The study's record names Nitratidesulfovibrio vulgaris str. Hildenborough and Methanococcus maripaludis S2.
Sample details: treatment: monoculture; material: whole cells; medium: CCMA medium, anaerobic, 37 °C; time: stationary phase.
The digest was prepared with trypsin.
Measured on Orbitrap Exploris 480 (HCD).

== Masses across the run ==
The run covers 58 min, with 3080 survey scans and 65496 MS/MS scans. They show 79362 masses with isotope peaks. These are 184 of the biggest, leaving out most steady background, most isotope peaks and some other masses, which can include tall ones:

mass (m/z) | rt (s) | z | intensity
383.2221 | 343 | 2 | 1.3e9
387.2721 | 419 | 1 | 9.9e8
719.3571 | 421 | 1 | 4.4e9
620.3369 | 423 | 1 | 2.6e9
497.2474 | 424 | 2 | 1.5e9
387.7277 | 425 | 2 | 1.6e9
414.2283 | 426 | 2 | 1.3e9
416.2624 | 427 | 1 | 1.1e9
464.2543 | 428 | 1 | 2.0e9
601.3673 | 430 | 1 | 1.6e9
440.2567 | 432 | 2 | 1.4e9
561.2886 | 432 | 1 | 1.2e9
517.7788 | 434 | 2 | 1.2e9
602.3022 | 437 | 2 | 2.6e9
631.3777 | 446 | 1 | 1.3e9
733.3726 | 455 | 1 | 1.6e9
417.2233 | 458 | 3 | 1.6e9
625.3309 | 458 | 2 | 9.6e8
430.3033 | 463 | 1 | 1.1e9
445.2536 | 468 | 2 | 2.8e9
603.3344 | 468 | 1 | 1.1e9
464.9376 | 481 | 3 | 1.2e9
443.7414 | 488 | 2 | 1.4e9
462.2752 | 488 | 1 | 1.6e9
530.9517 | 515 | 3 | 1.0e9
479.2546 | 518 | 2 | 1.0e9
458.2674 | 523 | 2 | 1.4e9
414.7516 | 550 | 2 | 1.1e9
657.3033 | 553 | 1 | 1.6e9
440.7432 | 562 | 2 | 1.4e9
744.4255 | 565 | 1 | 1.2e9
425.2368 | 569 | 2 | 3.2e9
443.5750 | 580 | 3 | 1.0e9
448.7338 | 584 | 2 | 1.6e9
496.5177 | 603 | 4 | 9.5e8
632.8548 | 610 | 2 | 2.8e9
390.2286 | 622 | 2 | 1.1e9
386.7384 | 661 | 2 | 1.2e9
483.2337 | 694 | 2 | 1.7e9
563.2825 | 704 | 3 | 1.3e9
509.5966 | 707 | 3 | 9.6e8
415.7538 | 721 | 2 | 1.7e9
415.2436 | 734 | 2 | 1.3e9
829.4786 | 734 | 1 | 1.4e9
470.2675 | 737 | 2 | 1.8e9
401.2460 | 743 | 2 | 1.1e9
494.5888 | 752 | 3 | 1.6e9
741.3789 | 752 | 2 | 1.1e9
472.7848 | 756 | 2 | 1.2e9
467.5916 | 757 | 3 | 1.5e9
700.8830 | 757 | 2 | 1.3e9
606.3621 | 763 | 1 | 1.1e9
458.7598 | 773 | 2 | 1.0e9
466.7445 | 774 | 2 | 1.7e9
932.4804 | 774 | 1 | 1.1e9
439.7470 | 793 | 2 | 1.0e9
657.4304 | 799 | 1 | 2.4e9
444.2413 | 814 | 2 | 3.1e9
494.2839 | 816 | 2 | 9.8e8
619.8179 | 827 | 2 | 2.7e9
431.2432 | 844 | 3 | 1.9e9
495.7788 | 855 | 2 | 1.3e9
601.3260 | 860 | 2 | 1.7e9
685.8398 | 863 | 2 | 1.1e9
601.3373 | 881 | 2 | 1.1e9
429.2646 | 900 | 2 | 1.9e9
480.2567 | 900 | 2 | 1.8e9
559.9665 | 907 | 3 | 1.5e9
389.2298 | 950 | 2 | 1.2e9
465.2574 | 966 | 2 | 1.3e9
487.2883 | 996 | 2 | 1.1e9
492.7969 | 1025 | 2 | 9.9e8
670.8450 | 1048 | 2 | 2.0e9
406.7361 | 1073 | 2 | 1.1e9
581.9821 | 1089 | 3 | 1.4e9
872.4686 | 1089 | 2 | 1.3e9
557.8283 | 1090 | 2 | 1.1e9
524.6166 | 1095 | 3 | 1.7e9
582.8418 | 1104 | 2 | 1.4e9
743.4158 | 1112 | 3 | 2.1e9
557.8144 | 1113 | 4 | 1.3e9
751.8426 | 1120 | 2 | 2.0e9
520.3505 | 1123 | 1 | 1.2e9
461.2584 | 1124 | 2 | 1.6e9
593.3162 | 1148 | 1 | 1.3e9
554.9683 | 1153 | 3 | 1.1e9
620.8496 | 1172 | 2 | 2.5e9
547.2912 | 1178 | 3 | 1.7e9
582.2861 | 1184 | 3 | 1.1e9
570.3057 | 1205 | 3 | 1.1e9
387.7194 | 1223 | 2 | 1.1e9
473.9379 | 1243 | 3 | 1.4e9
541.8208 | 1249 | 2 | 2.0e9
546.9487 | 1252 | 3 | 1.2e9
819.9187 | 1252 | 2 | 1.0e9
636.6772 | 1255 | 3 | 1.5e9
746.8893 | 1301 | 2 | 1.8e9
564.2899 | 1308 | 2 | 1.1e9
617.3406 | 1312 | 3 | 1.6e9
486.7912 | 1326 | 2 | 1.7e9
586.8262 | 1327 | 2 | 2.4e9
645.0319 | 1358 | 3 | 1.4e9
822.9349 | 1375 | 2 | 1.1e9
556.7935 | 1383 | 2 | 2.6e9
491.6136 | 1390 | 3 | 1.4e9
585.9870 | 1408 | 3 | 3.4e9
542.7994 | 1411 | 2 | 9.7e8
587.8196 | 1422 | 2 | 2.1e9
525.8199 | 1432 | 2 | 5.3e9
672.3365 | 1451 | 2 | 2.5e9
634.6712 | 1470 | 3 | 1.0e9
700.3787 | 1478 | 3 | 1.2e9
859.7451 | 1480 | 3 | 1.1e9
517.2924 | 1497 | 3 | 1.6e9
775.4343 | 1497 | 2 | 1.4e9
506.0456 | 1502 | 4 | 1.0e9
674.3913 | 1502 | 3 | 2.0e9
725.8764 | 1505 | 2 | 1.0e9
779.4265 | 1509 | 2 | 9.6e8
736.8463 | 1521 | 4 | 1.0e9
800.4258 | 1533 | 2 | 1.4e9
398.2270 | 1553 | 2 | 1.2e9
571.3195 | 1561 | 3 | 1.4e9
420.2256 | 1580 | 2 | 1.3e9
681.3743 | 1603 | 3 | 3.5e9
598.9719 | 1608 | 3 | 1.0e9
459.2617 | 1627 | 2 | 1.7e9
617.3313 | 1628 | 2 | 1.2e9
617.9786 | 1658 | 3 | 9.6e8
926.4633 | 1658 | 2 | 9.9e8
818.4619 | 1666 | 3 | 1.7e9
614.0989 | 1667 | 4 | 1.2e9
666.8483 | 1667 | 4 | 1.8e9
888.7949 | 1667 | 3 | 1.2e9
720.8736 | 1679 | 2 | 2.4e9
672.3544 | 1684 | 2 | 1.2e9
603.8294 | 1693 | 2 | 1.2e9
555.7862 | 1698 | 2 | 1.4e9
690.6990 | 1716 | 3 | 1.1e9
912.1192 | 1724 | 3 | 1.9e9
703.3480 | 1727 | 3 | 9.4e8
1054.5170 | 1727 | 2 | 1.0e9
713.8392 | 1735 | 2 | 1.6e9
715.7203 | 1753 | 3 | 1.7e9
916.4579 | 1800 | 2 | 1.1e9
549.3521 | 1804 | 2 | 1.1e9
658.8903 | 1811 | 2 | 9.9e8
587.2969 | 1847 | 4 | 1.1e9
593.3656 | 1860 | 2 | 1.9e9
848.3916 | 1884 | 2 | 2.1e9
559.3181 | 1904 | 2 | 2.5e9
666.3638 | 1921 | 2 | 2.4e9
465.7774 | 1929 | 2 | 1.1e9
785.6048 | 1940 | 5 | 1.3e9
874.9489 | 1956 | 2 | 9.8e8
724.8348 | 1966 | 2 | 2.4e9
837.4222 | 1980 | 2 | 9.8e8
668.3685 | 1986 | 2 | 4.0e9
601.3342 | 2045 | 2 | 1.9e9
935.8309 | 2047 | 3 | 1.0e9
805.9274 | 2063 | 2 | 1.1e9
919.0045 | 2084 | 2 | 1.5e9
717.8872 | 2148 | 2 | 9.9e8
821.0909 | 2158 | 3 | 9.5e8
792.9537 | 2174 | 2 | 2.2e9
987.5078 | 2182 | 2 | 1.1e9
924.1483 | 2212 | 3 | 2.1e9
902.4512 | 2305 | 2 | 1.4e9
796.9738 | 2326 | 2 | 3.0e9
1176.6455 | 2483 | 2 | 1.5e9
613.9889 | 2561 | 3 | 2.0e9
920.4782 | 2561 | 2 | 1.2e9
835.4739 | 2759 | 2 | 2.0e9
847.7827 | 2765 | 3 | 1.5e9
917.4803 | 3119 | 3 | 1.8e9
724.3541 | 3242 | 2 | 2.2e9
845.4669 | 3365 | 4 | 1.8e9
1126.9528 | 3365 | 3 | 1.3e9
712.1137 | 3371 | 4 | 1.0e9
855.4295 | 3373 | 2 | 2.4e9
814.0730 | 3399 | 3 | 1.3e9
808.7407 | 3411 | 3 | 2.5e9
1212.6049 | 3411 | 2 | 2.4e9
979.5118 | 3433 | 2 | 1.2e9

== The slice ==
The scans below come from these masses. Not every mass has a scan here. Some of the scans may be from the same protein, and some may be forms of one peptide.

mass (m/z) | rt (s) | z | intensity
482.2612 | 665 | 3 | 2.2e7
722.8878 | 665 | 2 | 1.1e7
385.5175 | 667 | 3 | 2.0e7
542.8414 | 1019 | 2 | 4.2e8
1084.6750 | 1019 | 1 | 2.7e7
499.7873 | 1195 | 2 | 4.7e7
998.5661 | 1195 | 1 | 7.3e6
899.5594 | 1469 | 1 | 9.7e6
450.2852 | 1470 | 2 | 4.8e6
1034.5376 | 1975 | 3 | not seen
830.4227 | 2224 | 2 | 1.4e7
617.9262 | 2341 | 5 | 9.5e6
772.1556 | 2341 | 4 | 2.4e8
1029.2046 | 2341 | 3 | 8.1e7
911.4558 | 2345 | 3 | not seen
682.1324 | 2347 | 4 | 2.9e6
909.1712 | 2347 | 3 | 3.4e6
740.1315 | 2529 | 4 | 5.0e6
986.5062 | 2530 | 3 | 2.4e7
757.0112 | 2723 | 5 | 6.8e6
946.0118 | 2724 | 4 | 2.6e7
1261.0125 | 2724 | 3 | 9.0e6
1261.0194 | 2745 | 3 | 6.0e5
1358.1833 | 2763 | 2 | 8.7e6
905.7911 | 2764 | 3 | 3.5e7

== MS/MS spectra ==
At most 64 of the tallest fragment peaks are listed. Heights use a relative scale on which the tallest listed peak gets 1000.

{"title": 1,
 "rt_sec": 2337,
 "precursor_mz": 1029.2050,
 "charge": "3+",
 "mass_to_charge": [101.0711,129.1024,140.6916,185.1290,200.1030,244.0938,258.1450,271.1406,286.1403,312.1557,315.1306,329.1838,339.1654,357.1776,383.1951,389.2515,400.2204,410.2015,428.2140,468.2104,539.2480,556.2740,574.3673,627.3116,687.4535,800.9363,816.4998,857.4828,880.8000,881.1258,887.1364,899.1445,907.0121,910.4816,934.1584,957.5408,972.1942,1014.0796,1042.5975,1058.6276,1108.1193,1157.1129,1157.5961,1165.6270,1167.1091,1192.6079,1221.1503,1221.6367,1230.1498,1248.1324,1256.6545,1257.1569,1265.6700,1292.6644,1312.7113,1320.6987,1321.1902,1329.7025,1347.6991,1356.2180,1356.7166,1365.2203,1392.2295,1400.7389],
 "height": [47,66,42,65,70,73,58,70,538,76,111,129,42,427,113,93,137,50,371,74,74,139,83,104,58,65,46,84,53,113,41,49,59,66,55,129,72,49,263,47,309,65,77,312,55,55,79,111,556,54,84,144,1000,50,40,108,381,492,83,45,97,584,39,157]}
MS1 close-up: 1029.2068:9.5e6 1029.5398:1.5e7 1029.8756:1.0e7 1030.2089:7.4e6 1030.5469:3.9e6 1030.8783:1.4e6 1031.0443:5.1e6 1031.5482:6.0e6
Putative IDs: {"GDLAAQAEDMGLTVIRQEELEELGKNKK": "99%"}
Protein: Large ribosomal subunit protein uL1 (rpl1, Q6M0L0)
Peak assignments:
101.07: Q immonium
129.10: y1-H2O
185.13: int. LA
200.10: int. AQ
258.15: a3
271.14: int. AAQ
286.14: b3
329.18: a4
339.17: b4-H2O
357.18: b4
389.25: y3
400.22: a5
410.20: b5-H2O
428.21: b5
539.25: b6-NH3
556.27: b6
574.37: y5
627.31: b7
687.45: y6
800.94: y13 2+
816.50: y7
857.48: y14 2+
907.01: y15 2+
934.16: y25 3+
957.54: y16 2+
1014.08: y17 2+
1042.60: y18 2+
1058.63: y9
1108.12: y19 2+
1157.11: y20-NH3 2+
1165.63: y20 2+
1221.15: y21-H2O 2+
1221.64: y21-NH3 2+
1230.15: y21 2+
1256.65: y22-H2O 2+
1257.16: y22-NH3 2+
1265.67: y22 2+
1320.70: y23-H2O 2+
1321.19: y23-NH3 2+
1329.70: y23 2+
1356.22: y24-H2O 2+
1356.72: y24-NH3 2+
1365.22: y24 2+
1392.23: y25-NH3 2+
1400.74: y25 2+

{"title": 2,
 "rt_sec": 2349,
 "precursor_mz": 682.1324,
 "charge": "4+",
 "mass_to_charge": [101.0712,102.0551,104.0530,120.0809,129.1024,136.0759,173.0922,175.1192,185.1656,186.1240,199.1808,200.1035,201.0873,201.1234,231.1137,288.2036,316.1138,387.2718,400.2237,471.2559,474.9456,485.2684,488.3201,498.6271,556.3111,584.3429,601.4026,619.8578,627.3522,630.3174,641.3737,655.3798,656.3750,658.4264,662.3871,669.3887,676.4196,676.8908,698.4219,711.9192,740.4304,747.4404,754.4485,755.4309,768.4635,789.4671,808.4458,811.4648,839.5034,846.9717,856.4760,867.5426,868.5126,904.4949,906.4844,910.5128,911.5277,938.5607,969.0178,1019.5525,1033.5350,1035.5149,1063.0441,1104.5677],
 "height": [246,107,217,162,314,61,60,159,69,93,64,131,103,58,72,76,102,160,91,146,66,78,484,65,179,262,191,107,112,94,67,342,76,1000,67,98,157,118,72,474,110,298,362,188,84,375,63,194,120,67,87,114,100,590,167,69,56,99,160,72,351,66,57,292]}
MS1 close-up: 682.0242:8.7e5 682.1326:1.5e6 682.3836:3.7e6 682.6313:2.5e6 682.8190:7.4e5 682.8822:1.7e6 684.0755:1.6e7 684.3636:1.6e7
Putative IDs: {"GKDVAIAVIAKGDLAAQAEDMGLTVIR": "99%"}
Protein: Large ribosomal subunit protein uL1 (rpl1, Q6M0L0)
Peak assignments:
101.07: Q immonium
102.06: E immonium
104.05: M immonium
173.09: int. AE-CO
175.12: y1
186.12: b2
200.10: int. AQ
201.09: int. AE
201.12: int. TV
288.20: y2
316.11: int. AED
387.27: y3
400.22: b4
471.26: b5
474.95: b15 3+
488.32: y4
498.63: b16 3+
584.34: b6
601.40: y5
619.86: b13 2+
655.38: b7
658.43: y6
711.92: b15 2+
747.44: b16 2+
754.45: b8
789.47: y7
811.46: b17 2+
867.54: b9
904.49: y8
938.56: b10
969.02: b20 2+
1033.54: y9
1063.04: b22 2+
1104.57: y10

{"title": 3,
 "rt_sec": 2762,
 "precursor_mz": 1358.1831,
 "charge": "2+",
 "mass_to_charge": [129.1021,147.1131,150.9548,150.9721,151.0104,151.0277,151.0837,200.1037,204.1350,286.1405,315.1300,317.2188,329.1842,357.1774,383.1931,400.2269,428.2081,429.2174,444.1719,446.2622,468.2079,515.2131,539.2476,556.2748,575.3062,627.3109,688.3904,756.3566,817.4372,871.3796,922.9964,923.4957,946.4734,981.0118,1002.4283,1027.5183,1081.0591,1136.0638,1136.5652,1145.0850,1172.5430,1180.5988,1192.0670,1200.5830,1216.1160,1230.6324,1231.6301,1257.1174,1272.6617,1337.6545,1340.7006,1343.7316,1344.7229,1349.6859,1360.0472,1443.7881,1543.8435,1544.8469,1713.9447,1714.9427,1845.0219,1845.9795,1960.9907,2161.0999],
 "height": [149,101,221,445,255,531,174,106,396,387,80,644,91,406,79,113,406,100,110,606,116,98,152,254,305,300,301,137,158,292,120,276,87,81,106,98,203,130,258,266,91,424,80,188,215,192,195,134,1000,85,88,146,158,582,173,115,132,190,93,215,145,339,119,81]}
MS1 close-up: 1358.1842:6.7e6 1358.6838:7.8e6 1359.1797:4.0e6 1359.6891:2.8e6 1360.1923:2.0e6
Compared with scan 1, the neutral mass is about 370.24 Da lighter. The peaks in common include that scan's b3, b4, b6 and b7. Shifted by that mass, divided by the ion's charge: scan 1's y6 to 317.22 (y3 here), y7 to 446.26 (y4 here), y9 to 688.39 (y6 here), y19 2+ to 923.00 (y16 2+ here).
Putative IDs: {"GDLAAQAEDMGLTVIRQEELEELGK": "99%"}
Protein: Large ribosomal subunit protein uL1 (rpl1, Q6M0L0)
Peak assignments:
129.10: y1-H2O
147.11: y1
200.10: int. AQ
204.14: y2
286.14: b3
317.22: y3
329.18: a4
357.18: b4
444.17: int. QAED
446.26: y4
539.25: b6-NH3
556.27: b6
575.31: y5
627.31: b7
688.39: y6
756.36: b8
817.44: y7
871.38: b9
923.00: y16 2+
946.47: y8
1002.43: b10
1136.06: y20-NH3 2+
1136.57: y20-NH3 2+ 13C
1172.54: b12
1230.63: y10
1231.63: y10 13C
1343.73: y11
1349.69: p-NH3 2+
1543.84: y13
1544.85: y13 13C
1713.94: y15

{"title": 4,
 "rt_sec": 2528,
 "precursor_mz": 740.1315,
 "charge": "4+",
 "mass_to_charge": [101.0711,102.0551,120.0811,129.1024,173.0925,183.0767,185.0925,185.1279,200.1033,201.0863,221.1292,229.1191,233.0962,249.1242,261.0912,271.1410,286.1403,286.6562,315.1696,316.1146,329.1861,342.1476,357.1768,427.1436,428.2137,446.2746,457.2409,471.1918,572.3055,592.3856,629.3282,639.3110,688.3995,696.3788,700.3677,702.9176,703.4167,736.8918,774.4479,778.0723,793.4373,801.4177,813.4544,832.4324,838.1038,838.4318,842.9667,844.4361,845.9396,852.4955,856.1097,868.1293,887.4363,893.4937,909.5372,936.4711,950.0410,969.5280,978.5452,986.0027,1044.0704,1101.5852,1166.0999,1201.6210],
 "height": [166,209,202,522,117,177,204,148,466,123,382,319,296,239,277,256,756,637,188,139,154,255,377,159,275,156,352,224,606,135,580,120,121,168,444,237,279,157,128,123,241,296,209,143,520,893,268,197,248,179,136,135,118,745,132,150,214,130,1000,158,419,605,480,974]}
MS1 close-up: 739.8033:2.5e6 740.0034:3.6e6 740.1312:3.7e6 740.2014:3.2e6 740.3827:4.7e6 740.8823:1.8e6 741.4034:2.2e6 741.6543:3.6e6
Compared with scan 1, the neutral mass is about 128.10 Da lighter. Recurring here: scan 1's b3, b4 and b5. Moved by the same mass, divided by the ion's charge: scan 1's y5 to 446.27 (y4 here), y7 to 688.40 (y6 here), y13 2+ to 736.89 (y12 2+ here), y14 2+ to 793.44 (y13 2+ here), y15 2+ to 842.97 (y14 2+ here).
Putative IDs: {"GDLAAQAEDMGLTVIRQEELEELGKNK": "99%"}
Protein: Large ribosomal subunit protein uL1 (rpl1, Q6M0L0)
Peak assignments:
101.07: Q immonium
102.06: E immonium
129.10: y1-H2O
271.14: int. AAQ
286.14: b3
316.11: int. AED
329.19: a4
357.18: b4
428.21: b5
446.27: y4
688.40: y6
696.38: y18 3+
736.89: y12 2+
793.44: y13 2+
801.42: y21 3+
842.97: y14 2+
893.49: y15 2+
950.04: y16 2+
969.53: y17-H2O 2+
978.55: y17 2+
1044.07: y18 2+
1101.59: y19 2+
1166.10: y20 2+
1201.62: y21 2+

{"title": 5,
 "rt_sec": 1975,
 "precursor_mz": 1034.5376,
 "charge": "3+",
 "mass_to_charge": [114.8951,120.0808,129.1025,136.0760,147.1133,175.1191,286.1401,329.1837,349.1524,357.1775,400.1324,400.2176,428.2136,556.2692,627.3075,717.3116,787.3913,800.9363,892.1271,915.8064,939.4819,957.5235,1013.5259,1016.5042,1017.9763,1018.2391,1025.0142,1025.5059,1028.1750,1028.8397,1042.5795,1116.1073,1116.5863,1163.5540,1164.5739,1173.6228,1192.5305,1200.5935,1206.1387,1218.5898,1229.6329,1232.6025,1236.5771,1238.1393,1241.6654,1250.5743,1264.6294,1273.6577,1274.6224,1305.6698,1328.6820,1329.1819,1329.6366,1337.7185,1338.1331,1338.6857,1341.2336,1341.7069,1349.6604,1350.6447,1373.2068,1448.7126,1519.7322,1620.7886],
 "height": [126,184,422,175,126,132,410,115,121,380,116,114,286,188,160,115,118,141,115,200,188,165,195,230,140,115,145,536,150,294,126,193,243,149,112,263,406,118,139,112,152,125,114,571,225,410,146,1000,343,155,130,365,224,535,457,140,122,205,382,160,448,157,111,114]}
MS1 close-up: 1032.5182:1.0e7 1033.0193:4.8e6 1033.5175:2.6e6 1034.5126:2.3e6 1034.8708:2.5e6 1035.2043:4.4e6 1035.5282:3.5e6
Compared with scan 1, the neutral mass is about 16.00 Da heavier. The peaks in common include that scan's b3, b4, b5, b6, b7, y13 2+, y16 2+ and y18 2+. Moved by the same mass, divided by the ion's charge: scan 1's y19 2+ to 1116.11, y20 2+ to 1173.62, y21 2+ to 1238.14, y22 2+ to 1273.66, y24 2+ to 1373.21.
Putative IDs: {"GDLAAQAEDM(ox)GLTVIRQEELEELGKNKK": "90%"}
Protein: Large ribosomal subunit protein uL1 (rpl1, Q6M0L0)
Peak assignments:
129.10: y1-H2O
147.11: y1
286.14: b3
329.18: a4
357.18: b4
400.22: a5
428.21: b5
556.27: b6
627.31: b7
800.94: y13 2+
939.48: y25 3+
957.52: y16 2+
1028.84: p-NH3 3+
1042.58: y18 2+
1116.11: y19 2+
1173.62: y20 2+
1206.14: y21-CH4SO 2+
1229.63: y21-NH3 2+
1238.14: y21 2+
1241.67: y22-CH4SO 2+
1264.63: b23 2+
1273.66: y22 2+
1328.68: y23-H2O 2+
1329.18: y23-NH3 2+
1373.21: y24 2+

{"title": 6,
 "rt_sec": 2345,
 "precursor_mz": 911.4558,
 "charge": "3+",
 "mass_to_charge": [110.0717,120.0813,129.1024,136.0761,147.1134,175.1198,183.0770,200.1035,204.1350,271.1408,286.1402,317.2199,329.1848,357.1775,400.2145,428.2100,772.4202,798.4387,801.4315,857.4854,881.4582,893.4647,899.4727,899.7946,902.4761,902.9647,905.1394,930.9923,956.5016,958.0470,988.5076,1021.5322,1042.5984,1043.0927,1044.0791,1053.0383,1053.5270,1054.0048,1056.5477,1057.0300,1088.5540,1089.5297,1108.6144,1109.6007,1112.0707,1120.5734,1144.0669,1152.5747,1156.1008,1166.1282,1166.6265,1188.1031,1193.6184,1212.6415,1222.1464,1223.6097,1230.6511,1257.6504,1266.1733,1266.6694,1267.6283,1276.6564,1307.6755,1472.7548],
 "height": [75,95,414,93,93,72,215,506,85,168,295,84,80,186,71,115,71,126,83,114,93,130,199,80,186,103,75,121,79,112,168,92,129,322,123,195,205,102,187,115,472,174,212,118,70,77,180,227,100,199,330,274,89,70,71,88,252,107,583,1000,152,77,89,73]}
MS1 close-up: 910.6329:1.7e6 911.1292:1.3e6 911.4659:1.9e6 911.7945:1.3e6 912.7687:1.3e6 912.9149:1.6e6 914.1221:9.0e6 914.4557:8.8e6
Putative IDs: {"GDLAAQAEDM(ox)GLTVIRQEELEELGK isolated at M+1": "99%"}
Protein: Large ribosomal subunit protein uL1 (rpl1, Q6M0L0)
Peak assignments:
129.10: y1-H2O
147.11: y1
204.14: y2
271.14: int. AAQ
286.14: b3
317.22: y3
329.18: a4
357.18: b4
400.21: y7-H2O 2+
428.21: b5
772.42: y13 2+
857.49: y15 2+
930.99: y16 2+
988.51: y17 2+
1053.04: y18 2+
1056.55: y19-CH4SO 2+
1088.55: y19 2+
1120.57: y20-CH4SO 2+
1144.07: y20-NH3 2+
1152.57: y20 2+
1156.10: y21-CH4SO 2+
1188.10: y21 2+
1212.64: y10-H2O
1223.61: y22 2+
1230.65: y10

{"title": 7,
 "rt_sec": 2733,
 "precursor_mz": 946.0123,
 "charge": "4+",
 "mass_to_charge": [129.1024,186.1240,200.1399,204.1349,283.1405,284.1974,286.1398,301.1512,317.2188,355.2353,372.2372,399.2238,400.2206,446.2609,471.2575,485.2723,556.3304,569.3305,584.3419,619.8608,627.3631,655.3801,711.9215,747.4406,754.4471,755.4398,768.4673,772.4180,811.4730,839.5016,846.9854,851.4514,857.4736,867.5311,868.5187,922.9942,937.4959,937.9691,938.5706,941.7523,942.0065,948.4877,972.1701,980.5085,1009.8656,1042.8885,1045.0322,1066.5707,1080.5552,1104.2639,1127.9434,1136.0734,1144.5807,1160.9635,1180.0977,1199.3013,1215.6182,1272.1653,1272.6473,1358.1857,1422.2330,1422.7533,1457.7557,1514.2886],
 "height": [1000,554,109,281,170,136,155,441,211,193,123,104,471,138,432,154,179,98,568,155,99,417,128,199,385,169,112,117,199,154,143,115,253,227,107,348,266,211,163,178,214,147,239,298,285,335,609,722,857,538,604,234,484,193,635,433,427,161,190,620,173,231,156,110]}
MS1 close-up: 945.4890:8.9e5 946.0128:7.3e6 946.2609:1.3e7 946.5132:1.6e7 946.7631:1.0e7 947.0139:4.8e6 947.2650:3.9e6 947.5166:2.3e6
Relative to scan 2, this peptide measures about 1055.52 Da heavier. The peaks in common include that scan's b7, b8, b9, b10, b13 2+, b15 2+, b16 2+ and b17 2+.
Putative IDs: {"GKDVAIAVIAKGDLAAQAEDMGLTVIRQEELEELGK": "99%"}
Protein: Large ribosomal subunit protein uL1 (rpl1, Q6M0L0)
Peak assignments:
129.10: y1-H2O
186.12: b2
200.14: int. AK
204.13: y2
283.14: b3-H2O
284.20: int. VAI
286.14: int. DVA
301.15: b3
317.22: y3
355.24: int. VAIA
399.22: int. DVAI
400.22: b4
446.26: y4
471.26: b5
584.34: b6
619.86: b13 2+
655.38: b7
711.92: b15 2+
747.44: b16 2+
754.45: b8
772.42: y13 2+
811.47: b17 2+
846.99: b18 2+
857.47: y15 2+
867.53: b9
922.99: y16 2+
938.57: b10
941.75: p-NH3 4+
942.01: p-NH3 4+ 13C
948.49: y26 3+
972.17: y27 3+
980.51: y17 2+
1009.87: y28 3+
1042.89: y29 3+
1045.03: y18 2+
1066.57: y30 3+
1080.56: y19 2+
1104.26: y31 3+
1127.94: y32 3+
1136.07: y20-NH3 2+
1144.58: y20 2+
1160.96: y33 3+
1180.10: y21 2+
1199.30: y34 3+
1215.62: y22 2+
1272.17: y23 2+
1358.19: y25 2+
1422.23: y26 2+
1457.76: y27 2+
1514.29: y28 2+

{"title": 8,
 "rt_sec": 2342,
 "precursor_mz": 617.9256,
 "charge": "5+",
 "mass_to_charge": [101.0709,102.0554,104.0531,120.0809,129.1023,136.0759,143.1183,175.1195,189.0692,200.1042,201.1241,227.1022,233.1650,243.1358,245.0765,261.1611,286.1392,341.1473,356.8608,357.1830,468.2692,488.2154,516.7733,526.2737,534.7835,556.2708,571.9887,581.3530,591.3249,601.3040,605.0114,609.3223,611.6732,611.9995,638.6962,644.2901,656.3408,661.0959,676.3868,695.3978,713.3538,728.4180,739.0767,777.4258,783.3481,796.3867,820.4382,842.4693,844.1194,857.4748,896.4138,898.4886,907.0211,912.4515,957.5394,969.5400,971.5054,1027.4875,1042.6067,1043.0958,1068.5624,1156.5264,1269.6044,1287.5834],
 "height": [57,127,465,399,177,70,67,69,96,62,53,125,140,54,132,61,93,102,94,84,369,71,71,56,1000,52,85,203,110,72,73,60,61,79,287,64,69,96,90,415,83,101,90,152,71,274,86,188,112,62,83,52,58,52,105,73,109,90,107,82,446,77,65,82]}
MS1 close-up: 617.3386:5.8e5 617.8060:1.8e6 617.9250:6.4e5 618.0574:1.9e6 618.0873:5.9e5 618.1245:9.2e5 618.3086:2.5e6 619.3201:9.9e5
Same neutral mass as scan 1, in a different charge state and at about the same time. The peaks in common include that scan's b3, b4, b6, y14 2+, y15 2+, y16 2+ and y18 2+.
Putative IDs: {"GDLAAQAEDMGLTVIRQEELEELGKNKK": "90%"}
Protein: Large ribosomal subunit protein uL1 (rpl1, Q6M0L0)
Peak assignments:
101.07: Q immonium
102.06: E immonium
104.05: M immonium
129.10: y1-H2O
286.14: b3
357.18: b4
556.27: b6
571.99: y14 3+
605.01: y15 3+
638.70: y16 3+
676.39: y17 3+
695.40: y18 3+
739.08: y19 3+
777.43: y20 3+
820.44: y21 3+
844.12: y22 3+
857.47: y14 2+
898.49: y15-NH3 2+
907.02: y15 2+
957.54: y16 2+
1042.61: y18 2+
Probably co-isolated: MGSSYKELFDELPENFIGHVR [z=4] - y1 175.12, b2 189.07, y4 468.27, y5 581.35, y6 728.42, y7 842.47, y8 971.51, y9 1068.56

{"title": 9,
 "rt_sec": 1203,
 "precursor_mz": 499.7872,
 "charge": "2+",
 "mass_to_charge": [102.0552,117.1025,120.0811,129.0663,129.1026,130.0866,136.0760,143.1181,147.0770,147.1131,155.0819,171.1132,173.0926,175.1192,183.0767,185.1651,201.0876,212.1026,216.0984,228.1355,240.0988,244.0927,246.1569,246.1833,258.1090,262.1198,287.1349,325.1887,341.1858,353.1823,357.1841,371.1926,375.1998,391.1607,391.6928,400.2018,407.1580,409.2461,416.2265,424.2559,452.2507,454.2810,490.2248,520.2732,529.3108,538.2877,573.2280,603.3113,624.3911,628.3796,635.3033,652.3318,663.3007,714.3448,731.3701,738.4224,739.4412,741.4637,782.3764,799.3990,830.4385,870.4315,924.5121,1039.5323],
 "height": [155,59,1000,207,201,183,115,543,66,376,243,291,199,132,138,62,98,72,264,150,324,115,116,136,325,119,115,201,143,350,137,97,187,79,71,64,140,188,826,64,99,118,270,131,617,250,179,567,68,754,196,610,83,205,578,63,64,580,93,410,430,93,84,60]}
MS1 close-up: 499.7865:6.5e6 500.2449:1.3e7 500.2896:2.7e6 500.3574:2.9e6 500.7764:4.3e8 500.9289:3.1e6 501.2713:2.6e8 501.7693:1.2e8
Putative IDs: {"EQIVLPSGR": "99%"}
Protein: Large ribosomal subunit protein uL1 (rpl1, Q6M0L0)
Peak assignments:
102.06: a1
175.12: y1
240.10: b2-H2O
258.11: b2
353.18: b3-H2O
371.19: b3
416.23: y4
452.25: b4-H2O
529.31: y5
628.38: y6
741.46: y7
Probably co-isolated: GIVQLDEAR [z=2] - b2 171.11, y2 246.16, y3 375.20, y4 490.22, y5 603.31, y6 731.37, y7 830.44

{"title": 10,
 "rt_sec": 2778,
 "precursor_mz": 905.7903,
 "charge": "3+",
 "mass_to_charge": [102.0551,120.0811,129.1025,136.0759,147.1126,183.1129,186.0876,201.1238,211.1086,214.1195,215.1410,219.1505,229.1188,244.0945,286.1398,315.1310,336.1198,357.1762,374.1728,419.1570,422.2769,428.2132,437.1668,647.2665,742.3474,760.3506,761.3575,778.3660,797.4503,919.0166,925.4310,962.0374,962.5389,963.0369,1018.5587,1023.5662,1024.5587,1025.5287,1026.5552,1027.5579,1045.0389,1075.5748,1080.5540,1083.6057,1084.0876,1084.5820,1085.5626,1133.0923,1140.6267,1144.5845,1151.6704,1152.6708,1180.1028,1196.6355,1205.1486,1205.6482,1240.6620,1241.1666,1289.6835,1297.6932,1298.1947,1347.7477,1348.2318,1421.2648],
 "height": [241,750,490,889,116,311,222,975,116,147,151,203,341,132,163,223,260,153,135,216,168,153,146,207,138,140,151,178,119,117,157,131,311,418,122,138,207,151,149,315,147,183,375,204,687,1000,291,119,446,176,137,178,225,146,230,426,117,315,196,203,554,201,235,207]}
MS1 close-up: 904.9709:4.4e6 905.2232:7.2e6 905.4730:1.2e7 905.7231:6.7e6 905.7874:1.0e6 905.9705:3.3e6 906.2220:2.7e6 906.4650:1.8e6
The same neutral mass as scan 3, in a different charge state and at about the same time. Shared peaks include that scan's b3, b4 and y1.
Putative IDs: {"GDLAAQAEDMGLTVIRQEELEELGK": "90%"}
Protein: Large ribosomal subunit protein uL1 (rpl1, Q6M0L0)
Peak assignments:
102.06: E immonium
129.10: y1-H2O
147.11: y1
286.14: b3
357.18: b4
428.21: b5
1045.04: y18 2+
1080.55: y19 2+
1144.58: y20 2+
1180.10: y21 2+
Probably co-isolated: EVYGDTIFVNAEINESLESELLKDLNMKFKK [z=4] - b2 229.12, y3 422.28, b7 778.37, b8 925.43, y8 1023.57, y9 1151.67

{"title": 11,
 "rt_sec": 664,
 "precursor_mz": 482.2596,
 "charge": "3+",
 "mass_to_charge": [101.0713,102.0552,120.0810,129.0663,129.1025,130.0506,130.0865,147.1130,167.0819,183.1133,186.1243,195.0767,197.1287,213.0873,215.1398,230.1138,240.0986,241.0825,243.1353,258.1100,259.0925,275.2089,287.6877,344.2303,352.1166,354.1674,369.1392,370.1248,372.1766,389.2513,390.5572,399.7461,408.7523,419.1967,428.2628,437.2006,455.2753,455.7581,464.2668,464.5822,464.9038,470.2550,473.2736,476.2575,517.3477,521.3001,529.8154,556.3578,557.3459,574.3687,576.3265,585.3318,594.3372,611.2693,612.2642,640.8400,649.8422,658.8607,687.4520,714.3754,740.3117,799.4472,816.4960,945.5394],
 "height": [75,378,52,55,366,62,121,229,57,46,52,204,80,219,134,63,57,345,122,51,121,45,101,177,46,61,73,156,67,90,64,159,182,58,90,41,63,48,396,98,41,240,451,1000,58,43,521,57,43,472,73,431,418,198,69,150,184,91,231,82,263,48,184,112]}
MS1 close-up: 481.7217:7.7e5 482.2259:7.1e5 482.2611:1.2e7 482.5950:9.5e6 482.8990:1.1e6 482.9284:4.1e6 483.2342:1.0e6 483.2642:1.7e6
Relative to scan 1, this peptide measures about 1640.84 Da lighter. Recurring here: that scan's y3, y5, y6 and y7.
Putative IDs: {"QEELEELGKNKK": "99%"}
Protein: Large ribosomal subunit protein uL1 (rpl1, Q6M0L0)
Peak assignments:
101.07: a1
102.06: E immonium
129.10: y1-H2O
130.09: y1-NH3
147.11: y1
186.12: int. GK
215.14: int. EL-CO
230.11: a2
240.10: b2-H2O
241.08: b2-NH3
243.14: int. EL
258.11: b2
259.09: int. EE
275.21: y2
287.69: y5 2+
344.23: y6 2+
354.17: int. EEL-H2O
369.14: b3-H2O
370.12: b3-NH3
372.18: int. EEL
389.25: y3
399.75: y7-H2O 2+
408.75: y7 2+
428.26: int. GKNK
464.27: y8-H2O 2+
473.27: y8 2+
476.26: p-H2O 3+
517.35: y4
521.30: y9-NH3 2+
529.82: y9 2+
557.35: y5-NH3
574.37: y5
585.33: y10-H2O 2+
594.34: y10 2+
611.27: b5-H2O
658.86: y11 2+
687.45: y6
740.31: b6-H2O
816.50: y7
945.54: y8

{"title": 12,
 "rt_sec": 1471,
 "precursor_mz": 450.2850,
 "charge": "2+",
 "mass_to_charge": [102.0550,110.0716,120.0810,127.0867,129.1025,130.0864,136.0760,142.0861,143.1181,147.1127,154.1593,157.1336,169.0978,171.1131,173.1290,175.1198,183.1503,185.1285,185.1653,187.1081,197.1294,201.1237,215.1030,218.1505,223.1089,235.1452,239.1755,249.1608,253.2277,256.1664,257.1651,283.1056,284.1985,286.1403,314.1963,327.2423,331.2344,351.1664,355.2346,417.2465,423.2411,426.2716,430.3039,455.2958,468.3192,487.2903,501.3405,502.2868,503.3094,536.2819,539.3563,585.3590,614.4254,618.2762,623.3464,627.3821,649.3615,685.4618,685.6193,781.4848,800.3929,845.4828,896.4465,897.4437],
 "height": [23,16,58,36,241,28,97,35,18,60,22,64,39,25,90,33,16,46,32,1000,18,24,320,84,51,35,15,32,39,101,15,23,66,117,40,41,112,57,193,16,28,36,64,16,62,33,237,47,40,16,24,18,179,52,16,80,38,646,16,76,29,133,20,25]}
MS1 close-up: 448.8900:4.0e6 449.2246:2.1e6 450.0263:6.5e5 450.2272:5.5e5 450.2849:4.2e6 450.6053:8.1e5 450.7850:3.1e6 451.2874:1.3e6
Putative IDs: {"DVAIAVIAK": "99%"}
Protein: Large ribosomal subunit protein uL1 (rpl1, Q6M0L0)
Peak assignments:
129.10: y1-H2O
130.09: y1-NH3
143.12: int. VA-CO
147.11: y1
157.13: int. AI-CO
171.11: int. VA
185.13: int. AI
187.11: a2
201.12: y2-NH3
215.10: b2
218.15: y2
256.17: int. AIA
284.20: int. VAI
286.14: b3
331.23: y3
355.23: int. VAIA
430.30: y4
501.34: y5
614.43: y6
685.46: y7

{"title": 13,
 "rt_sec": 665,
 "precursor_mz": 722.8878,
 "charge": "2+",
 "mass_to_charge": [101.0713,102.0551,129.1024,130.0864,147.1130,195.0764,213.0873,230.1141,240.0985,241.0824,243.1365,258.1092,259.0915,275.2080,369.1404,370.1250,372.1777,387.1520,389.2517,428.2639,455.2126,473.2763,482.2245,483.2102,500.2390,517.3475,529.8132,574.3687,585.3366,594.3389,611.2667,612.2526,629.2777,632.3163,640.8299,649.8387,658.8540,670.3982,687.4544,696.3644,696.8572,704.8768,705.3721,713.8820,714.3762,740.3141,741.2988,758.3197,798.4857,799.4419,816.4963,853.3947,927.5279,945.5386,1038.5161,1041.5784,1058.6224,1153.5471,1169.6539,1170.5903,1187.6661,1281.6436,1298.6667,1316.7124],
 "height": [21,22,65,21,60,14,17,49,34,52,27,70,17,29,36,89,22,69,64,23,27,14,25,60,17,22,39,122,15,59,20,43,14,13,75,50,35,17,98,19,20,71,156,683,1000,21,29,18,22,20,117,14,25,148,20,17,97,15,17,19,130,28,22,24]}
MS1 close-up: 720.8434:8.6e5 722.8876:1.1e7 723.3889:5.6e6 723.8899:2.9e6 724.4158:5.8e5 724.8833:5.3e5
Same neutral mass as scan 11, at another charge and at about the same time. Shared peaks include that scan's y5, y6, y7, y8, y8 2+, y9 2+, y10 2+ and y11 2+.
Putative IDs: {"QEELEELGKNKK": "99%"}
Protein: Large ribosomal subunit protein uL1 (rpl1, Q6M0L0)
Peak assignments:
101.07: a1
102.06: E immonium
129.10: y1-H2O
130.09: y1-NH3
147.11: y1
230.11: a2
240.10: b2-H2O
241.08: b2-NH3
243.14: int. EL
258.11: b2
259.09: int. EE
275.21: y2
369.14: b3-H2O
370.13: b3-NH3
372.18: int. EEL
387.15: b3
389.25: y3
428.26: int. GKNK
473.28: y8 2+
482.22: b4-H2O
483.21: b4-NH3
500.24: b4
517.35: y4
529.81: y9 2+
574.37: y5
585.34: y10-H2O 2+
594.34: y10 2+
611.27: b5-H2O
612.25: b5-NH3
629.28: b5
640.83: b11-H2O 2+
649.84: b11 2+
658.85: y11 2+
687.45: y6
713.88: p-H2O 2+
714.38: p-NH3 2+
740.31: b6-H2O
741.30: b6-NH3
758.32: b6
798.49: y7-H2O
816.50: y7
853.39: b7-H2O
927.53: y8-H2O
945.54: y8
1038.52: b9-H2O
1058.62: y9
1153.55: b10-NH3
1169.65: y10-H2O
1187.67: y10
1281.64: b11-NH3
1298.67: b11
1316.71: y11

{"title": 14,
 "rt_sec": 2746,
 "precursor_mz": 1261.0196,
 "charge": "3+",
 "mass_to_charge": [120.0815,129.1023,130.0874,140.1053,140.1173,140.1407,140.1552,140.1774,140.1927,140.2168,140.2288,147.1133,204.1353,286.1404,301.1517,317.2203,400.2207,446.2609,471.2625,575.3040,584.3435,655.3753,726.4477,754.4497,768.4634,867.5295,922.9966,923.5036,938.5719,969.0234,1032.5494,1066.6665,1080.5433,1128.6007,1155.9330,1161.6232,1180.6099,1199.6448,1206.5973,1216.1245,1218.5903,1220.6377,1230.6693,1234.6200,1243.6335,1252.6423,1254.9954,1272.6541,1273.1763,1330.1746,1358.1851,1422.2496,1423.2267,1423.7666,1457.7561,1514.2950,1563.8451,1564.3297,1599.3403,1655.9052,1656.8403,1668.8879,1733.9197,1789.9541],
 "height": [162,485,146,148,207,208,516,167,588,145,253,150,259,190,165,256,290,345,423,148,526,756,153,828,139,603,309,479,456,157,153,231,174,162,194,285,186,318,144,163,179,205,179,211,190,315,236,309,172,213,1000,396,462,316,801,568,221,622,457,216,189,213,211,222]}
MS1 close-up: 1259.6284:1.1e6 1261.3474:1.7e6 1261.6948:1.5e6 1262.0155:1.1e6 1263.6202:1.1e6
Same neutral mass as scan 7, in a different charge state and at about the same time. Shared peaks include that scan's y2, y3, y4, y16 2+, y19 2+, y25 2+, y27 2+ and y28 2+.
Putative IDs: {"GKDVAIAVIAKGDLAAQAEDMGLTVIRQEELEELGK": "90%"}
Protein: Large ribosomal subunit protein uL1 (rpl1, Q6M0L0)
Peak assignments:
129.10: y1-H2O
130.09: y1-NH3
147.11: y1
204.14: y2
286.14: int. DVA
301.15: b3
317.22: y3
400.22: b4
446.26: y4
471.26: b5
575.30: y5
584.34: b6
655.38: b7
754.45: b8
867.53: b9
923.00: y16 2+
923.50: y16 2+ 13C
938.57: b10
969.02: b20 2+
1066.67: b11
1080.54: y19 2+
1255.00: p-H2O 3+
1358.19: y25 2+
1457.76: y27 2+
1514.30: y28 2+
1563.85: y29 2+
1599.34: y30 2+
1655.91: y31 2+
1789.95: y34-NH3 2+

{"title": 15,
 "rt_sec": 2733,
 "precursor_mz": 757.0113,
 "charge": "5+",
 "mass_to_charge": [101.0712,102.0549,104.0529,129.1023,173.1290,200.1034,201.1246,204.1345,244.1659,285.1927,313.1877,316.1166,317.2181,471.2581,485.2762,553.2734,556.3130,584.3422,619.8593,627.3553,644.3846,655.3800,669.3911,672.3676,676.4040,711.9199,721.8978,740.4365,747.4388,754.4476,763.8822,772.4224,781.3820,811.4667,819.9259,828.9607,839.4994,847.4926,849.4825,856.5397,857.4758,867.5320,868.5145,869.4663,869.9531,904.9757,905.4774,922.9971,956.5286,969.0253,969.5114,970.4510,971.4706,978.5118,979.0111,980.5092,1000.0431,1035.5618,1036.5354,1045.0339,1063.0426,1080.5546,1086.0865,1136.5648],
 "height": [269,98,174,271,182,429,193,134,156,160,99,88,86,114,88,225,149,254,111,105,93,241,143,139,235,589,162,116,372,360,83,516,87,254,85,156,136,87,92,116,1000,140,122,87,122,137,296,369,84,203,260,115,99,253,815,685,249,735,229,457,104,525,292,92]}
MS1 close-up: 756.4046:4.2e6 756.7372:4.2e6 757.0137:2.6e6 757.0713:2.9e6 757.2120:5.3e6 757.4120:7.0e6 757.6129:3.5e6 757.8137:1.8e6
Same neutral mass as scan 7, at another charge and at about the same time. Shared peaks include that scan's y2, y3, y13 2+, y15 2+, y16 2+, y17 2+, y18 2+ and y19 2+.
Putative IDs: {"GKDVAIAVIAKGDLAAQAEDMGLTVIRQEELEELGK": "99%"}
Protein: Large ribosomal subunit protein uL1 (rpl1, Q6M0L0)
Peak assignments:
101.07: Q immonium
102.05: E immonium
104.05: M immonium
129.10: y1-H2O
173.13: int. TV-CO
201.12: int. TV
204.13: y2
316.12: int. AED
317.22: y3
471.26: b5
584.34: b6
619.86: b13 2+
655.38: b7
672.37: y11 2+
676.40: b14 2+
711.92: b15 2+
721.90: y12 2+
747.44: b16 2+
754.45: b8
772.42: y13 2+
811.47: b17 2+
828.96: y14 2+
857.48: y15 2+
867.53: b9
923.00: y16 2+
969.03: b20 2+
980.51: y17 2+
1045.03: y18 2+
1063.04: b22 2+
1080.55: y19 2+
Probably co-isolated: GAAIFAVLKGALDAGMDIPHGDK [z=3] - b3 200.10, b4 313.19, y5 553.27, y7 781.38

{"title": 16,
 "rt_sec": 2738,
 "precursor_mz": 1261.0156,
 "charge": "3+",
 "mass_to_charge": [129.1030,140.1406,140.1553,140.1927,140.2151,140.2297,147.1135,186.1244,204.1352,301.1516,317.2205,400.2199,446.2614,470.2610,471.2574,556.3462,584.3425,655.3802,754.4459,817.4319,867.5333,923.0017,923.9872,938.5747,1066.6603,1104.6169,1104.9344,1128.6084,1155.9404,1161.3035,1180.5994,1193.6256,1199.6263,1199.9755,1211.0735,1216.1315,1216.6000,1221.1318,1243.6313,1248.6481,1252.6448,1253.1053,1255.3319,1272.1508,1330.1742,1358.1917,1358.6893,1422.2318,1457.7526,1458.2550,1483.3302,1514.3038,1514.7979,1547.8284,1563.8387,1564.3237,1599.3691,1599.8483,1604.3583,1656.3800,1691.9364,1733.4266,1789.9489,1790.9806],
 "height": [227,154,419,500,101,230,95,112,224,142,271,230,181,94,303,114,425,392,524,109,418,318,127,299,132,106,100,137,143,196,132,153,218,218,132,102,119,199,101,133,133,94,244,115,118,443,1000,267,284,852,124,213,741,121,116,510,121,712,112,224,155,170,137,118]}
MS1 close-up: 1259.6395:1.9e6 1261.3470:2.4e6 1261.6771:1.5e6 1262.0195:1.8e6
The same neutral mass as scan 15, at another charge and at about the same time. Recurring here: scan 15's b5, b6, b7, b8, b9, y2, y3 and y16 2+.
Putative IDs: {"GKDVAIAVIAKGDLAAQAEDMGLTVIRQEELEELGK": "90%"}
Protein: Large ribosomal subunit protein uL1 (rpl1, Q6M0L0)
Peak assignments:
129.10: y1-H2O
147.11: y1
186.12: b2
204.14: y2
301.15: b3
317.22: y3
400.22: b4
446.26: y4
471.26: b5
556.35: a6
584.34: b6
655.38: b7
754.45: b8
817.43: y7
867.53: b9
923.00: y16 2+
938.57: b10
1066.66: b11
1255.33: p-NH3 3+
1272.15: y23 2+
1358.19: y25 2+
1358.69: y25 2+ 13C
1422.23: y26 2+
1457.75: y27 2+
1458.26: y27 2+ 13C
1514.30: y28 2+
1514.80: y28 2+ 13C
1563.84: y29 2+
1789.95: y34-NH3 2+

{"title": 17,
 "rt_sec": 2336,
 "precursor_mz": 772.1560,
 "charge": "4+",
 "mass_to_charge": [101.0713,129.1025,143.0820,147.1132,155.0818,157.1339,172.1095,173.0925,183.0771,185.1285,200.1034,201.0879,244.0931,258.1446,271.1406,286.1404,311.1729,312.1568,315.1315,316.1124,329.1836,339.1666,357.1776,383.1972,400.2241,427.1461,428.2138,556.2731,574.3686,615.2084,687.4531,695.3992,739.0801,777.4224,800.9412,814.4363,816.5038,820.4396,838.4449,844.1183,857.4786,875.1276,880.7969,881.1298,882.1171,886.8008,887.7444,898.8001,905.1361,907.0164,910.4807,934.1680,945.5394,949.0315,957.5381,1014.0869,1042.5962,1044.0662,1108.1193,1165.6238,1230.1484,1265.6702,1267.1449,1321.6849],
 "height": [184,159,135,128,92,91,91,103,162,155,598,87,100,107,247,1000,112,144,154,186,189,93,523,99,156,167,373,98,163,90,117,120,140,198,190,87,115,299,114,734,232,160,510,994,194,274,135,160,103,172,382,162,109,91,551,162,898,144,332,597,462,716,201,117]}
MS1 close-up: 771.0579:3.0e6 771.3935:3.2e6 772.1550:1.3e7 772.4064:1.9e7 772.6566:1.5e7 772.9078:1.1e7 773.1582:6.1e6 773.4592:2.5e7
Same neutral mass as scan 1, at another charge and at about the same time. The peaks in common include that scan's y16 2+, y17 2+, y18 2+, y19 2+, y20 2+, y21 2+, y22 2+ and y25 3+.
Putative IDs: {"GDLAAQAEDMGLTVIRQEELEELGKNKK": "99%"}
Protein: Large ribosomal subunit protein uL1 (rpl1, Q6M0L0)
Peak assignments:
101.07: Q immonium
129.10: y1-H2O
143.08: int. AA
147.11: y1
157.13: int. LA-CO
172.11: int. AQ-CO
173.09: int. AE-CO
183.08: int. AE-H2O
185.13: int. LA
200.10: int. AQ
201.09: int. AE
258.14: a3
271.14: int. AAQ
286.14: b3
329.18: a4
339.17: b4-H2O
357.18: b4
400.22: a5
428.21: b5
556.27: b6
574.37: y5
687.45: y6
695.40: y18 3+
739.08: y19 3+
777.42: y20 3+
800.94: y13 2+
816.50: y7
820.44: y21 3+
844.12: y22 3+
857.48: y14 2+
886.80: y23 3+
907.02: y15 2+
910.48: y24 3+
934.17: y25 3+
945.54: y8
949.03: y16-NH3 2+
957.54: y16 2+
1014.09: y17 2+
1042.60: y18 2+
1108.12: y19 2+
1165.62: y20 2+
1230.15: y21 2+
1265.67: y22 2+

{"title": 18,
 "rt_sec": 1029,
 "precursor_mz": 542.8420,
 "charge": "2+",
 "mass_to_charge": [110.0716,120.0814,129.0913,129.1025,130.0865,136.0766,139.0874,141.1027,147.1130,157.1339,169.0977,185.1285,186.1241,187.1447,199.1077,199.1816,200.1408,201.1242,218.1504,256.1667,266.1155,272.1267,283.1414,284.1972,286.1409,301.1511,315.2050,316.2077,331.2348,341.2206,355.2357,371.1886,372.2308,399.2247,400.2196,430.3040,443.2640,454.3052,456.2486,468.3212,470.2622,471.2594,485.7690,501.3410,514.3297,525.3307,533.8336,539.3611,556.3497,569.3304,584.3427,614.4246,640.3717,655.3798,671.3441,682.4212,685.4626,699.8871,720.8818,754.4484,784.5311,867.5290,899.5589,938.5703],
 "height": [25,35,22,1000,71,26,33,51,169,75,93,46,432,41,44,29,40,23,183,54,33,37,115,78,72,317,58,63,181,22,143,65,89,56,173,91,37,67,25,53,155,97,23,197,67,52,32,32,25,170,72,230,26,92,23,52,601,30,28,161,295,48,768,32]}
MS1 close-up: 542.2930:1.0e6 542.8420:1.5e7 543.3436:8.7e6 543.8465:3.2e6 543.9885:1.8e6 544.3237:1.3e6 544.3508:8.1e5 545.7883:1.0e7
Relative to scan 12, this peptide measures about 185.11 Da heavier. Recurring here: scan 12's y1, y2, y3, y4, y5, y6 and y7. Moved by the same mass: that scan's b2 to 400.22 (b4 here), b3 to 471.26 (b5 here).
Putative IDs: {"GKDVAIAVIAK": "99%"}
Protein: Large ribosomal subunit protein uL1 (rpl1, Q6M0L0)
Peak assignments:
129.10: y1-H2O
130.09: y1-NH3
147.11: y1
157.13: int. AI-CO
169.10: b2-NH3
185.13: int. AI
186.12: b2
200.14: y2-H2O
201.12: y2-NH3
218.15: y2
256.17: int. AIA
283.14: b3-H2O
284.20: int. VAI
286.14: int. DVA
301.15: b3
331.23: y3
355.24: int. VAIA
399.22: int. DVAI
400.22: b4
430.30: y4
443.26: a5
471.26: b5
501.34: y5
514.33: y10 2+
533.83: p-H2O 2+
556.35: a6
584.34: b6
614.42: y6
655.38: b7
685.46: y7
754.45: b8
784.53: y8
867.53: b9
899.56: y9
938.57: b10

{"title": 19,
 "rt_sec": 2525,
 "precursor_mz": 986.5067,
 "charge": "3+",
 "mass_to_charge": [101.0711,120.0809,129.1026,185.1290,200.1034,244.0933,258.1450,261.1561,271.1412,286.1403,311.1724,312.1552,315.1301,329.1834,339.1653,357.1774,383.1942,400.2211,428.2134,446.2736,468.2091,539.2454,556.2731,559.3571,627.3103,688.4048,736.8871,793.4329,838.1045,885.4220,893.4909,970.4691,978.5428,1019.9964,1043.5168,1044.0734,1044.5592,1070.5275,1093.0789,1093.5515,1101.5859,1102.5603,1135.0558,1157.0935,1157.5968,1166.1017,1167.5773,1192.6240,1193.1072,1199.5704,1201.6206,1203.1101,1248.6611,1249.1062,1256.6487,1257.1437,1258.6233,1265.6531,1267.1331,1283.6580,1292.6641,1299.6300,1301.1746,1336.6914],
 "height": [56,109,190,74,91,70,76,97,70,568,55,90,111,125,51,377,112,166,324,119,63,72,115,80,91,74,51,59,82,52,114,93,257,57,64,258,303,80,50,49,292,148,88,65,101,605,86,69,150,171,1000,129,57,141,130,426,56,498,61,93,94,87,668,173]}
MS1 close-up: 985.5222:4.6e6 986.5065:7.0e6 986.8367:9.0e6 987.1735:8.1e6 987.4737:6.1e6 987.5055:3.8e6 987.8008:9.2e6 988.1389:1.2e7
Same neutral mass as scan 4, in a different charge state and at about the same time. Recurring here: that scan's y12 2+, y13 2+, y15 2+, y17 2+, y18 2+, y19 2+, y20 2+ and y21 2+.
Putative IDs: {"GDLAAQAEDMGLTVIRQEELEELGKNK": "99%"}
Protein: Large ribosomal subunit protein uL1 (rpl1, Q6M0L0)
Peak assignments:
101.07: Q immonium
129.10: y1-H2O
185.13: int. LA
200.10: int. AQ
258.15: a3
261.16: y2
271.14: int. AAQ
286.14: b3
329.18: a4
339.17: b4-H2O
357.18: b4
400.22: y7-H2O 2+
428.21: b5
446.27: y4
539.25: b6-NH3
556.27: b6
559.36: y5
627.31: b7
688.40: y6
736.89: y12 2+
793.43: y13 2+
893.49: y15 2+
978.54: y17 2+
1044.07: y18 2+
1101.59: y19 2+
1157.09: y20-H2O 2+
1157.60: y20-NH3 2+
1166.10: y20 2+
1192.62: y21-H2O 2+
1193.11: y21-NH3 2+
1201.62: y21 2+
1256.65: y22-H2O 2+
1257.14: y22-NH3 2+
1265.65: y22 2+
1292.66: y23-NH3 2+
1301.17: y23 2+
1336.69: y24 2+

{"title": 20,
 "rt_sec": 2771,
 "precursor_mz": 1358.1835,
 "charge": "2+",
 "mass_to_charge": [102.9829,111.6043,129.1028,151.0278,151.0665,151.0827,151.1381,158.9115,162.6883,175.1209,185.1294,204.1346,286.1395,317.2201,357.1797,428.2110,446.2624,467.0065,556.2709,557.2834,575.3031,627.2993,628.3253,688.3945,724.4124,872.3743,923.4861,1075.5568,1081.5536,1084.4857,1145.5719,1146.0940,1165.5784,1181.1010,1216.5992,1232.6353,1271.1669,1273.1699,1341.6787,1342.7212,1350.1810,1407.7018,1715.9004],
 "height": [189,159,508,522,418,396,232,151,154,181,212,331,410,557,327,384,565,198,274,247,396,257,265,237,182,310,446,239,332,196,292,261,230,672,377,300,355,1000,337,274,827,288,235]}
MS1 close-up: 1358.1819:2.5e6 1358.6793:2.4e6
The same precursor as scan 3 and at about the same time. Shared peaks include scan 3's b4, b6, b7, y2, y3, y4, y5 and y6.
Putative IDs: {"GDLAAQAEDMGLTVIRQEELEELGK": "90%"}
Protein: Large ribosomal subunit protein uL1 (rpl1, Q6M0L0)
Peak assignments:
129.10: y1-H2O
204.13: y2
286.14: b3
317.22: y3
357.18: b4
428.21: b5
446.26: y4
556.27: b6
557.28: y5-H2O
575.30: y5
627.30: b7
688.39: y6

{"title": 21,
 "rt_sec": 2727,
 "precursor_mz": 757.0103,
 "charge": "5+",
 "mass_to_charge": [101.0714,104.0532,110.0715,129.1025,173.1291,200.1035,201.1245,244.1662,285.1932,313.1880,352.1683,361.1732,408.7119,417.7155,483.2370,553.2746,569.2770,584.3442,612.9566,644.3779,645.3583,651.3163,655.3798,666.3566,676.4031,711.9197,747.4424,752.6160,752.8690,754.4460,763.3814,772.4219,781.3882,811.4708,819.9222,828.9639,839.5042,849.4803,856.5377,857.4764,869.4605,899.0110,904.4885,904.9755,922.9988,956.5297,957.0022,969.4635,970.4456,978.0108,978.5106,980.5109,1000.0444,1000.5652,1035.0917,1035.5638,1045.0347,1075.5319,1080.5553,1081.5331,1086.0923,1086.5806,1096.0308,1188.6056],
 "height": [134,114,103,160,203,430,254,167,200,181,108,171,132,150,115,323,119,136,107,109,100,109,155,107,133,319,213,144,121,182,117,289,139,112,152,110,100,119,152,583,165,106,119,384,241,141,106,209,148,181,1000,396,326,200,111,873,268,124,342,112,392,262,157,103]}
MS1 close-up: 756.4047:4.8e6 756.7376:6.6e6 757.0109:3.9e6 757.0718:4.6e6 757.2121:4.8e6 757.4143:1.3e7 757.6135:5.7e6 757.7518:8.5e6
The same neutral mass as scan 7, at another charge and at about the same time. The peaks in common include scan 7's b16 2+, b17 2+, y13 2+, y15 2+, y16 2+, y17 2+, y18 2+ and y19 2+.
Putative IDs: {"GKDVAIAVIAKGDLAAQAEDMGLTVIRQEELEELGK": "90%"}
Protein: Large ribosomal subunit protein uL1 (rpl1, Q6M0L0)
Peak assignments:
101.07: Q immonium
104.05: M immonium
129.10: y1-H2O
584.34: b6
655.38: b7
676.40: b14 2+
711.92: b15 2+
747.44: b16 2+
754.45: b8
763.38: y20 3+
772.42: y13 2+
811.47: b17 2+
828.96: y14 2+
857.48: y15 2+
923.00: y16 2+
980.51: y17 2+
1045.03: y18 2+
1080.56: y19 2+
Probably co-isolated: GAAIFAVLKGALDAGMDIPHGDK [z=3] - b3 200.10, b4 313.19, y5 553.27, y6 666.36, y7 781.39

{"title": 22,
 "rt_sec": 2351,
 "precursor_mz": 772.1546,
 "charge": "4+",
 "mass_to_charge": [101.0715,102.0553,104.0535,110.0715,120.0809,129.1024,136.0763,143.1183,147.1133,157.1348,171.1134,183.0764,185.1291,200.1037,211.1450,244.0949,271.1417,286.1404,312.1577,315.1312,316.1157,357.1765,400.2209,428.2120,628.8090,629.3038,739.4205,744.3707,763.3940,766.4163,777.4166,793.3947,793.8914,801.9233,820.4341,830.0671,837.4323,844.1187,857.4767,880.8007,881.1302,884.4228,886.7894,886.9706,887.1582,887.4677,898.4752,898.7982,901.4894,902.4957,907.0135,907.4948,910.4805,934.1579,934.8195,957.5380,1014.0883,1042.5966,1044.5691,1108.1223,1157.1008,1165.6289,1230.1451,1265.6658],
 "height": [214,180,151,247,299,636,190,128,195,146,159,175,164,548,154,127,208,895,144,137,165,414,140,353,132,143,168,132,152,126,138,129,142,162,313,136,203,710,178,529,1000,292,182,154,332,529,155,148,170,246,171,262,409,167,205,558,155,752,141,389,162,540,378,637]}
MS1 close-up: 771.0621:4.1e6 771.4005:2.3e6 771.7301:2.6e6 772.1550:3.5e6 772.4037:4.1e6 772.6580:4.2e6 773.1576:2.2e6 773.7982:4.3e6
Same neutral mass as scan 8, in a different charge state and at about the same time. The peaks in common include that scan's b4, y14 2+, y15 2+, y16 2+, y18 2+, y20 3+, y21 3+ and y22 3+.
Putative IDs: {"GDLAAQAEDMGLTVIRQEELEELGKNKK": "90%"}
Protein: Large ribosomal subunit protein uL1 (rpl1, Q6M0L0)
Peak assignments:
101.07: Q immonium
102.06: E immonium
104.05: M immonium
129.10: y1-H2O
143.12: int. GL-CO
147.11: y1
157.13: int. LA-CO
171.11: int. GL
185.13: int. LA
200.10: int. AQ
271.14: int. AAQ
286.14: b3
316.12: int. AED
357.18: b4
400.22: a5
428.21: b5
777.42: y20 3+
820.43: y21 3+
844.12: y22 3+
857.48: y14 2+
886.79: y23 3+
907.01: y15 2+
910.48: y24 3+
934.16: y25 3+
957.54: y16 2+
1014.09: y17 2+
1042.60: y18 2+
1108.12: y19 2+
1157.10: y20-NH3 2+
1165.63: y20 2+
1230.15: y21 2+
1265.67: y22 2+

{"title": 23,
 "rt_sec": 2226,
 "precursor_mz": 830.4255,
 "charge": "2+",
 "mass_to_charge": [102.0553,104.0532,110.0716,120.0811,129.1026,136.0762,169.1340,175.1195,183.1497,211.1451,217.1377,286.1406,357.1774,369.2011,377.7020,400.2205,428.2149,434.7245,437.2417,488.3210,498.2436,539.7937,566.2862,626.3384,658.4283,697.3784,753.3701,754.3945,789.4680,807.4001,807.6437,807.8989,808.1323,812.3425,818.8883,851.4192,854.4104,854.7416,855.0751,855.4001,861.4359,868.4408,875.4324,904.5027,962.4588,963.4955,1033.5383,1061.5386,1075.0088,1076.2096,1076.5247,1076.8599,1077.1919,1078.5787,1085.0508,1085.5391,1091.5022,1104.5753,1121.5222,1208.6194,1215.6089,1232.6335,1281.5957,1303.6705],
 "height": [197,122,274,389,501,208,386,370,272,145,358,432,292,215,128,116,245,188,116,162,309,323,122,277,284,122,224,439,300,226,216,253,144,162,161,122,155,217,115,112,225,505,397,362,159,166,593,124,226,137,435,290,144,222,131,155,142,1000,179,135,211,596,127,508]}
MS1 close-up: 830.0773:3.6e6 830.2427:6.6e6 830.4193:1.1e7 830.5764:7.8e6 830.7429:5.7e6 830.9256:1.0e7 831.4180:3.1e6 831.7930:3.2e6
Relative to scan 10, this peptide measures about 1055.51 Da lighter. Recurring here: scan 10's b3, b4 and b5.
Putative IDs: {"GDLAAQAEDMGLTVIR": "99%"}
Protein: Large ribosomal subunit protein uL1 (rpl1, Q6M0L0)
Peak assignments:
102.06: E immonium
104.05: M immonium
175.12: y1
286.14: b3
357.18: b4
400.22: a5
428.21: b5
488.32: y4
658.43: y6
789.47: y7
904.50: y8
1033.54: y9
1104.58: y10
1215.61: y11-NH3
1232.63: y11
1303.67: y12

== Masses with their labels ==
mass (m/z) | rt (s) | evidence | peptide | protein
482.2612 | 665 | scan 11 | QEELEELGKNKK | rpl1
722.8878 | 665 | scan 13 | QEELEELGKNKK | rpl1
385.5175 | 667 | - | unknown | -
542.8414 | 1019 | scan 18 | GKDVAIAVIAK | rpl1
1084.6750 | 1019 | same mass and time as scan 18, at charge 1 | GKDVAIAVIAK | rpl1
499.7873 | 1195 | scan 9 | EQIVLPSGR | rpl1
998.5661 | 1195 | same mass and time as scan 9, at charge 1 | EQIVLPSGR | rpl1
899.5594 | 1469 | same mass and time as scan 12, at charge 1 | DVAIAVIAK | rpl1
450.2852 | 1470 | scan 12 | DVAIAVIAK | rpl1
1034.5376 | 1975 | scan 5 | GDLAAQAEDM(ox)GLTVIRQEELEELGKNKK | rpl1
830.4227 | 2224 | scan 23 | GDLAAQAEDMGLTVIR | rpl1
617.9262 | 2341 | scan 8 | GDLAAQAEDMGLTVIRQEELEELGKNKK | rpl1
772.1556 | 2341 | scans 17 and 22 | GDLAAQAEDMGLTVIRQEELEELGKNKK | rpl1
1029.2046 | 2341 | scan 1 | GDLAAQAEDMGLTVIRQEELEELGKNKK | rpl1
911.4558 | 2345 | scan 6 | GDLAAQAEDM(ox)GLTVIRQEELEELGK isolated at M+1 | rpl1
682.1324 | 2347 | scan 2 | GKDVAIAVIAKGDLAAQAEDMGLTVIR | rpl1
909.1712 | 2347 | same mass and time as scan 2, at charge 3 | GKDVAIAVIAKGDLAAQAEDMGLTVIR | rpl1
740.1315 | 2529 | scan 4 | GDLAAQAEDMGLTVIRQEELEELGKNK | rpl1
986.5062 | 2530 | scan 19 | GDLAAQAEDMGLTVIRQEELEELGKNK | rpl1
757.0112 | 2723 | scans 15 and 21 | GKDVAIAVIAKGDLAAQAEDMGLTVIRQEELEELGK | rpl1
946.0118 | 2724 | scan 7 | GKDVAIAVIAKGDLAAQAEDMGLTVIRQEELEELGK | rpl1
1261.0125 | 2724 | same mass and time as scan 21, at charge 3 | GKDVAIAVIAKGDLAAQAEDMGLTVIRQEELEELGK | rpl1
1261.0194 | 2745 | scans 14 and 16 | GKDVAIAVIAKGDLAAQAEDMGLTVIRQEELEELGK | rpl1
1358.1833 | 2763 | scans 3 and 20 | GDLAAQAEDMGLTVIRQEELEELGK | rpl1
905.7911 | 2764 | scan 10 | GDLAAQAEDMGLTVIRQEELEELGK | rpl1

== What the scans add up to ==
- Scans 1, 2, 3, 4, 5, 6, 7, 8, 9, 10, 11, 12, 13, 14, 15, 16, 17, 18, 19, 20, 21, 22 and 23: 10 peptides of Large ribosomal subunit protein uL1 (rpl1, Q6M0L0). These scans cover residues 46-93 of its 213 residues.